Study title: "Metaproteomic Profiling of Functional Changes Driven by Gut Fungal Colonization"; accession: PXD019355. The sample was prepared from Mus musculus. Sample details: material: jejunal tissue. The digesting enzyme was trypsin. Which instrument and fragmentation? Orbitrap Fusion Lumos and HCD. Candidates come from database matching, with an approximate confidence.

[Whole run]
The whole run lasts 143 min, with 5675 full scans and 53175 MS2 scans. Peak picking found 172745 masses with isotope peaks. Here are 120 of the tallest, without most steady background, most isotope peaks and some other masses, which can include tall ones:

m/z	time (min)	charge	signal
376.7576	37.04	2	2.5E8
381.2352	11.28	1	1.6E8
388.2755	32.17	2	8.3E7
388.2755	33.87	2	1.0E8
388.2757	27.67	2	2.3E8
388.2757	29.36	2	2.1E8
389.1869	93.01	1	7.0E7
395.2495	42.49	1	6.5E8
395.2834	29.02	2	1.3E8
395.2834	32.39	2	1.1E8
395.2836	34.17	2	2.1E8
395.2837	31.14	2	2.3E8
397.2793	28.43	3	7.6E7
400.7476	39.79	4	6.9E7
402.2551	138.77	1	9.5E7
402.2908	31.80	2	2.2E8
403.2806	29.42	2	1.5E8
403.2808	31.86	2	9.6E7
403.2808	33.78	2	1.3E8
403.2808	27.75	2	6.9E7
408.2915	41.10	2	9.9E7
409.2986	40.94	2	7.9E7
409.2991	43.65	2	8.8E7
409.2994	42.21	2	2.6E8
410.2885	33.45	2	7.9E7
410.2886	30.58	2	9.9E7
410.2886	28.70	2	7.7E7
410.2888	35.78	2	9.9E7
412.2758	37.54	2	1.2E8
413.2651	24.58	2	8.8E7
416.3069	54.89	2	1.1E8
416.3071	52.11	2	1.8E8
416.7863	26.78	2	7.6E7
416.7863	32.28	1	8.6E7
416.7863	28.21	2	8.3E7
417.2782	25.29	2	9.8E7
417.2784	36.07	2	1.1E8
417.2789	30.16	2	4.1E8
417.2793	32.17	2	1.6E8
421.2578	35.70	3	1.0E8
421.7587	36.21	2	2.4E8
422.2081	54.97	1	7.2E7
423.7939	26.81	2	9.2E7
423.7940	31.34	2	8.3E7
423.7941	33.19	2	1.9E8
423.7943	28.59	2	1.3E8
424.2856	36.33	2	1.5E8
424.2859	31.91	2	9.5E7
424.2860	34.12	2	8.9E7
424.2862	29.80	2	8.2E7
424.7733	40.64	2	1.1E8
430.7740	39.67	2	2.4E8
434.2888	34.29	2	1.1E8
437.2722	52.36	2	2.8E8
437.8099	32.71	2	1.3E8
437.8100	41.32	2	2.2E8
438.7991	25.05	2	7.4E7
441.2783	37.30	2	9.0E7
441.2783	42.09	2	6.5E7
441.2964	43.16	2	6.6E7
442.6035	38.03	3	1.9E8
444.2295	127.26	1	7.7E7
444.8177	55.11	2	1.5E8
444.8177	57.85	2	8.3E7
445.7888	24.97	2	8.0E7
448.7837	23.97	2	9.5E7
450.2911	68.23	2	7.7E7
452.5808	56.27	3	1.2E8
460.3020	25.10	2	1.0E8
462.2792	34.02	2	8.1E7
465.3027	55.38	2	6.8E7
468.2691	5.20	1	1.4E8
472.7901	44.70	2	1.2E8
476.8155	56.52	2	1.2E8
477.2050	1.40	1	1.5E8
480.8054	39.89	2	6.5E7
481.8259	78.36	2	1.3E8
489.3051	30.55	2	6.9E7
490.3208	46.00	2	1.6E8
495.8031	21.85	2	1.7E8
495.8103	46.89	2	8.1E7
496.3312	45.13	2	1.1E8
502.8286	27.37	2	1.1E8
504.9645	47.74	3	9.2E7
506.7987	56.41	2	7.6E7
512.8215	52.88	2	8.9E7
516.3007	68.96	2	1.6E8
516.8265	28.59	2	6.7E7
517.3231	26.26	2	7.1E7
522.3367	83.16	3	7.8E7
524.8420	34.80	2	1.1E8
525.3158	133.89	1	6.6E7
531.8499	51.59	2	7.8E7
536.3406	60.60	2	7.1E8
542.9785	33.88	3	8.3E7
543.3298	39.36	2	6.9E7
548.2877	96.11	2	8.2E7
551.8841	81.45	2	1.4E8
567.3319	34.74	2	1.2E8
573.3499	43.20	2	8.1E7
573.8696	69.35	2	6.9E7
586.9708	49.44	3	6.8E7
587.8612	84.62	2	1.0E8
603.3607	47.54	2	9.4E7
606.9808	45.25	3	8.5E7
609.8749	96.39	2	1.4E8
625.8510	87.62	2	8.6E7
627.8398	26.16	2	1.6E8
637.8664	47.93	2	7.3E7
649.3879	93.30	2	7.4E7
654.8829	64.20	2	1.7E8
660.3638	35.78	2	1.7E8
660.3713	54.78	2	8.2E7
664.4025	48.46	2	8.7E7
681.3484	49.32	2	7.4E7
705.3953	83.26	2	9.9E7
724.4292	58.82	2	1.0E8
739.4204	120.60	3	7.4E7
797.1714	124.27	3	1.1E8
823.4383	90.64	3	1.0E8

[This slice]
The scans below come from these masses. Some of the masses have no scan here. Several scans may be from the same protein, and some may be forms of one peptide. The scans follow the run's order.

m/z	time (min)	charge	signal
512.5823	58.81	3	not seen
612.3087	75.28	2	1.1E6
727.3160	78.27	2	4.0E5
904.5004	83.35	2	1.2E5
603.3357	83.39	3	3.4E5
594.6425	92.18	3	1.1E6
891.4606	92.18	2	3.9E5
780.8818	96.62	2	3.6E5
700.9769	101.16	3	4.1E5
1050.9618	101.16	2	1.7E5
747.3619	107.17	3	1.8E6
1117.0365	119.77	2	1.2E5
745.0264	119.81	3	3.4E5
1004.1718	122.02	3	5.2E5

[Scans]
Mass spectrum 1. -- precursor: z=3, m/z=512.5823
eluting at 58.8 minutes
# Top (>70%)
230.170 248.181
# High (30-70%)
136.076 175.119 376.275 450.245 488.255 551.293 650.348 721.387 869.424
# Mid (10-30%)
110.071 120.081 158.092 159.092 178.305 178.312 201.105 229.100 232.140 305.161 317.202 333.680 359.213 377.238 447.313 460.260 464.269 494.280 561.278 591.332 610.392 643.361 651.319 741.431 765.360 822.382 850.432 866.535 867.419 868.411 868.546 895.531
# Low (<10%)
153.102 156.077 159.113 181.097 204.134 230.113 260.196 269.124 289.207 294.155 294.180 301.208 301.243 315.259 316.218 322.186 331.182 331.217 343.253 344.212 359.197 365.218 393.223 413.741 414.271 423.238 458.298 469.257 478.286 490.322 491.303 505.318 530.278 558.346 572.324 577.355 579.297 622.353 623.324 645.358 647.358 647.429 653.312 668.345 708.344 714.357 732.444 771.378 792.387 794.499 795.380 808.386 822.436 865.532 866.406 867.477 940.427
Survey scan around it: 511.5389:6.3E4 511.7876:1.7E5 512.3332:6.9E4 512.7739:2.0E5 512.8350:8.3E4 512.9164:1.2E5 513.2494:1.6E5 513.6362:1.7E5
Fragment matches:
ion	m/z
y1 +R	175.119
y2 +F	322.186
y3 +A	393.223
y4 +G	450.245
y5 +T	551.293
y6 +Y	714.357
y7 +G	771.378
b1 +(tmt)-E	359.213
b2 +E	488.255
b3 +Y	651.319
b4 +N	765.360
b5 +G	822.382
y1-NH3	158.092
y2-NH3	305.161
a1	331.217
a2	460.260
a3	623.324
internal TGA	230.113
imm(F)	120.081
imm(Y)	136.076
whole tag	230.170
Plausible peptides:
#1 (tmt)-EEYNGYTGAFR (99%)

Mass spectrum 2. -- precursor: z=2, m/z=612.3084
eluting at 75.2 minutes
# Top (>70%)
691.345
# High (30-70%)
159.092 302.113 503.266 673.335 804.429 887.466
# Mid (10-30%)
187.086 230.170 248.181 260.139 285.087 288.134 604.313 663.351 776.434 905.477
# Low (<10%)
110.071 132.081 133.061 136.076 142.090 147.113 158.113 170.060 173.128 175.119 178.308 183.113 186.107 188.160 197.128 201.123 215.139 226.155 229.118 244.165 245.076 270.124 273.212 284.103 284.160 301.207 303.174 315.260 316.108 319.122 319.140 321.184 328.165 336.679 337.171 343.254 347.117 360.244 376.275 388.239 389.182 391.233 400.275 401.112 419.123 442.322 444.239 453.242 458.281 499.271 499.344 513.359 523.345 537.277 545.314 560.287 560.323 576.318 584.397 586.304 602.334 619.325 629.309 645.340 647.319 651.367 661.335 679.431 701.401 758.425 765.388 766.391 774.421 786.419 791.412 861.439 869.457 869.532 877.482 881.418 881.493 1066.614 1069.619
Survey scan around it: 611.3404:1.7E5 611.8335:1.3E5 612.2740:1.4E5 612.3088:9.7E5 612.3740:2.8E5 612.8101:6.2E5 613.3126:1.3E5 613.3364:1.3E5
Fragment matches:
ion	m/z
y1 +N	133.061
y2 +W	319.140
b1 +(tmt)-A	301.207
b2 +S	388.239
b3 +D	503.266
b4 +T	604.313
b5 +S	691.345
b6 +I	804.429
b7 +T	905.477
y2-NH3	302.113
b4-H2O	586.304
b5-H2O	673.335
b6-H2O	786.419
b7-H2O	887.466
a1	273.212
a2	360.244
a4	576.318
a5	663.351
a6	776.434
a7	877.482
internal SI-CO	173.128
internal SI-H2O	183.113
internal IT-H2O	197.128
internal SI	201.123
internal IT	215.139
internal TW-CO	260.139
internal TW-H2O	270.124
internal TW	288.134
imm(W)	159.092
whole tag	230.170
Plausible peptides:
#1 (tmt)-ASDTSITWN (99%)

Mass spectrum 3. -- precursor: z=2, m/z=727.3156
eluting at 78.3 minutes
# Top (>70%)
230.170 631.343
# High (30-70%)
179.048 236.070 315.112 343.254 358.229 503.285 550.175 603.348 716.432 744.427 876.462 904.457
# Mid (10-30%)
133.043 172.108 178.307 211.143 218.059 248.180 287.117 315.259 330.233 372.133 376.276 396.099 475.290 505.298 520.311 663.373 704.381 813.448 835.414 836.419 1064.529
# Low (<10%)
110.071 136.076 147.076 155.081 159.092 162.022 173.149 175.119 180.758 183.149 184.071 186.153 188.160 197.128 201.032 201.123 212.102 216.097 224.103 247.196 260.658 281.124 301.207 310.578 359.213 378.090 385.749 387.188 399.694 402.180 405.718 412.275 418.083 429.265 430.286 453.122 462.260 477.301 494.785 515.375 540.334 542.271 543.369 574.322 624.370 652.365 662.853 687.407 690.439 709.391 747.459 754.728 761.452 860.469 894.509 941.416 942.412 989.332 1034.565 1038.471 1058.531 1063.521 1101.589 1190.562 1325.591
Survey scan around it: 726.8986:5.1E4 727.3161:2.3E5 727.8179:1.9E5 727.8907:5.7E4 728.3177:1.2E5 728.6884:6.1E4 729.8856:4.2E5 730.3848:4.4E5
Fragment matches:
ion	m/z
y1 +C(cam)	179.048
y2 +G	236.070
y3 +C(cam)	396.099
y4 +G	453.122
y5 +P	550.175
b1 +(tmt)-L	343.254
b2 +C(cam)	503.285
b3 +Q	631.343
b4 +L	744.427
b5 +C(cam)	904.457
b7 +PG	1058.531
y2-H2O	218.059
y3-H2O	378.090
a1	315.259
a2	475.290
a3	603.348
a4	716.432
a5	876.462
internal C(cam)PG	315.112
internal PGC(cam)G	372.133
internal C(cam)QL	402.180
imm(C(cam))	133.043
whole tag	230.170
Plausible peptides:
#1 (tmt)-LC(cam)QLC(cam)PGC(cam)GC(cam) (99%)

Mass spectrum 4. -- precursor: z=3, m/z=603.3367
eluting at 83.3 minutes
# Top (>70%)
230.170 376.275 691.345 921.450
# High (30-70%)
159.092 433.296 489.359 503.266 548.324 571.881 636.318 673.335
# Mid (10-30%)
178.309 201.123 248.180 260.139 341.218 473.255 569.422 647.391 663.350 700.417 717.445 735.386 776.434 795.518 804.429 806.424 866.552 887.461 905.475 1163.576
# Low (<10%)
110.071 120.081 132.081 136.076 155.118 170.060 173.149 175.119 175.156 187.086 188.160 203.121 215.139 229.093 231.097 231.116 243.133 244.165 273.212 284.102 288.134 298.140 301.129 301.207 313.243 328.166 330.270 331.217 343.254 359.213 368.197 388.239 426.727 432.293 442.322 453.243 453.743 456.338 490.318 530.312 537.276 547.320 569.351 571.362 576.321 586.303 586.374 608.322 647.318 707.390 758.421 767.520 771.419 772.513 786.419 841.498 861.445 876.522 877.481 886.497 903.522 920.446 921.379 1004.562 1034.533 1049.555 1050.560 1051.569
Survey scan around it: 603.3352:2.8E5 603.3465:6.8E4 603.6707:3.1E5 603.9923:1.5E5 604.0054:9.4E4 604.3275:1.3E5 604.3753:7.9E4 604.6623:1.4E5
Relative to scan 2, this peptide measures about 584.39 Da heavier. The peaks in common include that scan's b1, b2, b3, b5, b6 and b7. Shifted by that mass: that scan's y1 to 717.445 (y4 here), y2 to 903.522 (y5 here).
Fragment matches:
ion	m/z
y1 +K(tmt)	376.275
y2 +L	489.359
y4 +NN	717.445
y5 +W	903.522
y6 +T	1004.562
b1 +(tmt)-A	301.207
b2 +S	388.239
b3 +D	503.266
b5 +TS	691.345
b6 +I	804.429
b7 +T	905.475
y3-NH3	586.374
y4-NH3	700.417
y5-NH3	886.497
b4-H2O	586.303
b5-H2O	673.335
b6-H2O	786.419
b7-H2O	887.461
a1	273.212
a5	663.350
a6	776.434
a7	877.481
imm(W)	159.092
whole tag	230.170
Plausible peptides:
#1 (tmt)-ASDTSITWNNLK(tmt) (99%)

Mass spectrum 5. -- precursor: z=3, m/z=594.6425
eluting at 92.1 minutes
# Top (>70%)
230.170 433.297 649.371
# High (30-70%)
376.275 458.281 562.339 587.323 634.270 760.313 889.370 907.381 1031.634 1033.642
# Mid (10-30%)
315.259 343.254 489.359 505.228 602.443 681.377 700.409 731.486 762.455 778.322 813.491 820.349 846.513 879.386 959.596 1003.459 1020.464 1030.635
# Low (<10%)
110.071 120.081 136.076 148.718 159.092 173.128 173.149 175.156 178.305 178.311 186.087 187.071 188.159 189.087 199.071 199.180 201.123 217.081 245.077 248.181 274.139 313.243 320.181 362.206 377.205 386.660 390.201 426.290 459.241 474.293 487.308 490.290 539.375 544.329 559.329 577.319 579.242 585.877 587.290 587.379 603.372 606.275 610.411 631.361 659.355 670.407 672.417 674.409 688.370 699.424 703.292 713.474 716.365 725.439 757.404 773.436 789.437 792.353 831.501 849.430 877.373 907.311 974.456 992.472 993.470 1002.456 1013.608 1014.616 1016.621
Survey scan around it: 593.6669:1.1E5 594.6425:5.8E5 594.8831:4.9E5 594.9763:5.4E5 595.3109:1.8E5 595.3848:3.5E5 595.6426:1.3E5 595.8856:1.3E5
Fragment matches:
ion	m/z
y1 +K(tmt)	376.275
y2 +G	433.297
y3 +E	562.339
y4 +S	649.371
y5 +I	762.455
b1 +(tmt)-C(cam)	390.201
b2 +D	505.228
b3 +E	634.270
b4 +W	820.349
b5 +S	907.381
b6 +I	1020.464
y3-H2O	544.329
y4-H2O	631.361
b5-H2O	889.370
b6-H2O	1002.456
a1	362.206
a3	606.275
a4	792.353
a5	879.386
a6	992.472
internal SI-CO	173.128
internal EG	187.071
internal SE-CO	189.087
internal SE-H2O	199.071
internal SI	201.123
internal SE	217.081
internal DE	245.077
imm(W)	159.092
whole tag	230.170
a6 iso1	993.470
b6-H2O iso1	1003.459
Plausible peptides:
#1 (tmt)-C(cam)DEWSIISEGK(tmt) (99%)

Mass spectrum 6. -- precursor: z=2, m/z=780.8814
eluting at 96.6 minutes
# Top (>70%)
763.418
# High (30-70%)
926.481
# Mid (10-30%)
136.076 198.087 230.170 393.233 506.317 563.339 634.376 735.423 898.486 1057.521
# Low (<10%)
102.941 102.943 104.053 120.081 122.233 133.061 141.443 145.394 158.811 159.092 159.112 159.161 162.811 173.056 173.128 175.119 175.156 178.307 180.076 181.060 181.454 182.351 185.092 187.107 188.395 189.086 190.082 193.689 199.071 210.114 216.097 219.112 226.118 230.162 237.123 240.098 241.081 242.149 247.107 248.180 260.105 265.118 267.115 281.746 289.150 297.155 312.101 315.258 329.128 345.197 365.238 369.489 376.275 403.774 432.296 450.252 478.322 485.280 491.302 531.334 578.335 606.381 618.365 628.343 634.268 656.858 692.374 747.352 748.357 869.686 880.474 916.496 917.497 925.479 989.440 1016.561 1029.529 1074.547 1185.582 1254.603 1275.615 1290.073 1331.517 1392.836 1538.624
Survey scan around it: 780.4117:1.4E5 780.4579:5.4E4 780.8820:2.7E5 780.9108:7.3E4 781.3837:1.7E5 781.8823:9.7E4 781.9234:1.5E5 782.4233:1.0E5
Fragment matches:
ion	m/z
y1 +N	133.061
y2 +G	190.082
y3 +V	289.150
b1 +(tmt)-Y	393.233
b2 +L	506.317
b3 +G	563.339
b4 +A	634.376
b5 +E	763.418
b6 +Y	926.481
b7 +M	1057.521
b8 +Q	1185.582
y2-NH3	173.056
b9-H2O	1254.603
a1	365.238
a2	478.322
a4	606.381
a5	735.423
a6	898.486
a7	1029.529
internal SV-CO	159.112
internal SV	187.107
internal QS-H2O	198.087
internal QS	216.097
internal LGA	242.149
internal MQ	260.105
imm(M)	104.053
imm(Y)	136.076
whole tag	230.170
Plausible peptides:
#1 (tmt)-YLGAEYMQSVGN (99%)

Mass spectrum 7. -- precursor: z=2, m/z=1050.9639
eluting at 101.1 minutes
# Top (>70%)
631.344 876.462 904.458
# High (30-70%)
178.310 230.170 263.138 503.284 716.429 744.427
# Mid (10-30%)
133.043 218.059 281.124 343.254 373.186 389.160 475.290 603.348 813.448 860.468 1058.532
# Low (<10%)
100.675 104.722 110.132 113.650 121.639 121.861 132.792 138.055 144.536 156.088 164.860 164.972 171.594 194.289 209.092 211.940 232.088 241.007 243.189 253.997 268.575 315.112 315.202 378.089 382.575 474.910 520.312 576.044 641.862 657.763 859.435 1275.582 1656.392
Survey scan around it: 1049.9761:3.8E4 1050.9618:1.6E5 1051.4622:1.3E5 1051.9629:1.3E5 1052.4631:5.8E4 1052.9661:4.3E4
Relative to scan 3, this peptide measures about 647.30 Da heavier. Recurring here: scan 3's b1, b2, b3, b4, b5 and b7.
Fragment matches:
ion	m/z
y2 +PF	263.138
b1 +(tmt)-L	343.254
b2 +C(cam)	503.284
b3 +Q	631.344
b4 +L	744.427
b5 +C(cam)	904.458
b7 +PG	1058.532
b9 +C(cam)G	1275.582
y3-H2O	373.186
a2	475.290
a3	603.348
a4	716.429
a5	876.462
internal GC(cam)	218.059
internal C(cam)PG	315.112
internal C(cam)GC(cam)	378.089
imm(C(cam))	133.043
whole tag	230.170
Plausible peptides:
#1 (tmt)-LC(cam)QLC(cam)PGC(cam)GC(cam)SSTQPF (99%)

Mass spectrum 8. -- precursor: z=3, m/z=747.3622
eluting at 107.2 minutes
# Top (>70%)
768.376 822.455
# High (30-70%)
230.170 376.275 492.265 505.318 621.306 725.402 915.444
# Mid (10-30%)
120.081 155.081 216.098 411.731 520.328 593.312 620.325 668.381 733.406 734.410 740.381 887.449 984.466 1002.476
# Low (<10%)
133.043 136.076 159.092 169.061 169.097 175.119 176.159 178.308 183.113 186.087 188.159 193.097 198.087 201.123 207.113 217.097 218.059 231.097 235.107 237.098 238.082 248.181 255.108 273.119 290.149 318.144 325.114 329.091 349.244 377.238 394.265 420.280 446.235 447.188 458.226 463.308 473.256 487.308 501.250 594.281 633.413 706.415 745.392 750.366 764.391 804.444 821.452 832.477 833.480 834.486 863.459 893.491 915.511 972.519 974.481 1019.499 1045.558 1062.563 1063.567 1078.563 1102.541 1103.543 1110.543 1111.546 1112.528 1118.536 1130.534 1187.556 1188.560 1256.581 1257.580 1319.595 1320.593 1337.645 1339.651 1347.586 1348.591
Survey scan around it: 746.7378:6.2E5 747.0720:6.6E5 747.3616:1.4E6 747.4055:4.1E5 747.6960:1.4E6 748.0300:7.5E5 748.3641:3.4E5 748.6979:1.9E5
Fragment matches:
ion	m/z
y1 +K(tmt)	376.275
y2 +E	505.318
y3 +Y	668.381
y4 +G	725.402
y5 +P	822.455
y5 2+	411.731
y6 +A	893.491
y8 +GC(cam)	1110.543
b1 +(tmt)-F	377.238
b2 +D	492.265
b3 +E	621.306
b4 +F	768.376
b5 +F	915.444
b6 +S	1002.476
b7 +Q	1130.534
b8 +G	1187.556
b9 +C(cam)	1347.586
y2-H2O	487.308
y5-H2O	804.444
b4-H2O	750.366
b6-H2O	984.466
b7-H2O	1112.528
a1	349.244
a3	593.312
a4	740.381
a5	887.449
a6	974.481
a7	1102.541
a9	1319.595
internal PG	155.081
internal AP	169.097
internal QG	186.087
internal SQ-H2O	198.087
internal FS-CO	207.113
internal SQ	216.098
internal FS-H2O	217.097
internal GC(cam)	218.059
internal FS	235.107
internal SQG-H2O	255.108
internal SQG	273.119
internal PGY	318.144
internal PGYE	447.188
imm(F)	120.081
imm(C(cam))	133.043
imm(Y)	136.076
whole tag	230.170
a7 iso1	1103.543
y8 iso1	1111.546
b8 iso1	1188.560
a9 iso1	1320.593
b9 iso1	1348.591
Plausible peptides:
#1 (tmt)-FDEFFSQGC(cam)APGYEK(tmt) (99%)
Probably co-isolated: (tmt)-GADFLVTEVENGGSLGSK(tmt) [z=3] - y2 463.308, b3 473.256, y3 520.328, b4 620.325, y4 633.413, b5 733.406, b6 832.477, y7 834.486, b8 1062.563

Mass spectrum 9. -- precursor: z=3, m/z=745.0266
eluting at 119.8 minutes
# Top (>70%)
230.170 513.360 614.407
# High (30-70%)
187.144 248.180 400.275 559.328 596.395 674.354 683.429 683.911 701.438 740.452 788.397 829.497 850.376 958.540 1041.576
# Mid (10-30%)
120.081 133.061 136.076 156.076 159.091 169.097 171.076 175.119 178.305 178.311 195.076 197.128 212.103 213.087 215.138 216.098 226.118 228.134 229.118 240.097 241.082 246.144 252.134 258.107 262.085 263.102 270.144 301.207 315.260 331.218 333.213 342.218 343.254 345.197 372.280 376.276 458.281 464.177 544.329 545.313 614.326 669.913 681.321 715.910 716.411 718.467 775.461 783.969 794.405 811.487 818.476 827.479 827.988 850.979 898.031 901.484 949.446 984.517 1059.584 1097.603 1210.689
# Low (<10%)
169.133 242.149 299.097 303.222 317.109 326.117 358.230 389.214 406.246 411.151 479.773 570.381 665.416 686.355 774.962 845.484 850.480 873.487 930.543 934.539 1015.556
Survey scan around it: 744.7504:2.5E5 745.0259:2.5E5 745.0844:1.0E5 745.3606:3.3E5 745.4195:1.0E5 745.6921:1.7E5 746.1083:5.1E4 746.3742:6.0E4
Fragment matches:
ion	m/z
b1 +(tmt)-A	301.207
b2 +V	400.275
b3 +L	513.360
b4 +T	614.407
b5 +S	701.438
b6 +Q	829.497
b7 +E	958.540
b8 +T	1059.584
y2-NH3	263.102
b4-H2O	596.395
b5-H2O	683.429
b6-H2O	811.487
b8-H2O	1041.576
a2	372.280
a7	930.543
internal GGSD	317.109
imm(F)	120.081
whole tag	230.170
Plausible peptides:
#1 (tmt)-AVLTSQETLFGGSDC(cam)TGNF (90%)

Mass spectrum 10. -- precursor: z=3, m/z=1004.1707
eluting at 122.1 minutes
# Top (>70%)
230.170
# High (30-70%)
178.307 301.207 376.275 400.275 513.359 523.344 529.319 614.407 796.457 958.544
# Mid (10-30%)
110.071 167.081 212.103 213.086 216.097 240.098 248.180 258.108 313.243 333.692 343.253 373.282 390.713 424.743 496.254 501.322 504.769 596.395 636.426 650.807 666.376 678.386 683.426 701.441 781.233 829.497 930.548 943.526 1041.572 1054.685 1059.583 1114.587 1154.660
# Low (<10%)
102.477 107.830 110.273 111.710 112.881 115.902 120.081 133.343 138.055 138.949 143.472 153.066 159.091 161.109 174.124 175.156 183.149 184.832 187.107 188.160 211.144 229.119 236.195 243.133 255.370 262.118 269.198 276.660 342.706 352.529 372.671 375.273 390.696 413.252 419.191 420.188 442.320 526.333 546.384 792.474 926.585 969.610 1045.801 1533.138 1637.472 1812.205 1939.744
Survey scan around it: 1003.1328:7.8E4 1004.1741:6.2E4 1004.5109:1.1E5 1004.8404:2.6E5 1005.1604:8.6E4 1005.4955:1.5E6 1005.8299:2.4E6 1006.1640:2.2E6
Compared with scan 9, the neutral mass is about 777.43 Da heavier. Shared peaks include that scan's b1, b2, b3, b4, b5, b6, b7 and b8.
Fragment matches:
ion	m/z
y1 +K(tmt)	376.275
y2 +F	523.344
y3 +L	636.426
y4 +C(cam)	796.457
y5 +F	943.526
y7 +GN	1114.587
b1 +(tmt)-A	301.207
b2 +V	400.275
b3 +L	513.359
b4 +T	614.407
b5 +S	701.441
b6 +Q	829.497
b7 +E	958.544
b8 +T	1059.583
b4-H2O	596.395
b5-H2O	683.426
b8-H2O	1041.572
b9-H2O	1154.660
a7	930.548
internal SQ	216.097
internal QE-H2O	240.098
internal QE	258.108
internal NF	262.118
internal TGNF	420.188
imm(F)	120.081
whole tag	230.170
Plausible peptides:
#1 (tmt)-AVLTSQETLFGGSDC(cam)TGNFC(cam)LFK(tmt) (99%)

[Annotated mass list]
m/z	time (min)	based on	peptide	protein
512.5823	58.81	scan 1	(tmt)-EEYNGYTGAFR	Tf
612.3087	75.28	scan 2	(tmt)-ASDTSITWN	Tf
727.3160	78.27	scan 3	(tmt)-LC(cam)QLC(cam)PGC(cam)GC(cam)	Tf
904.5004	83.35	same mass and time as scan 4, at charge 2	(tmt)-ASDTSITWNNLK(tmt)	Tf
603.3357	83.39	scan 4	(tmt)-ASDTSITWNNLK(tmt)	Tf
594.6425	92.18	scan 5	(tmt)-C(cam)DEWSIISEGK(tmt)	Tf
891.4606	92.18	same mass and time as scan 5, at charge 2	(tmt)-C(cam)DEWSIISEGK(tmt)	Tf
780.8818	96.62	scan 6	(tmt)-YLGAEYMQSVGN	Tf
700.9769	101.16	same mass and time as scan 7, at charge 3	(tmt)-LC(cam)QLC(cam)PGC(cam)GC(cam)SSTQPF	Tf
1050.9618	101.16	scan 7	(tmt)-LC(cam)QLC(cam)PGC(cam)GC(cam)SSTQPF	Tf
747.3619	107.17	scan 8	(tmt)-FDEFFSQGC(cam)APGYEK(tmt)	Tf
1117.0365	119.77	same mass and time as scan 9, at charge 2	(tmt)-AVLTSQETLFGGSDC(cam)TGNF	Tf
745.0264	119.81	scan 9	(tmt)-AVLTSQETLFGGSDC(cam)TGNF	Tf
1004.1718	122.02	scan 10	(tmt)-AVLTSQETLFGGSDC(cam)TGNFC(cam)LFK(tmt)	Tf

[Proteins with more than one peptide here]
- Scans 1, 2, 3, 4, 5, 6, 7, 8, 9 and 10: 10 peptides of Serotransferrin (Tf, Q921I1). These scans cover residues 189-204, 373-383, 456-467, 498-512, 532-542, 619-641 and 668-679 of its 697 residues.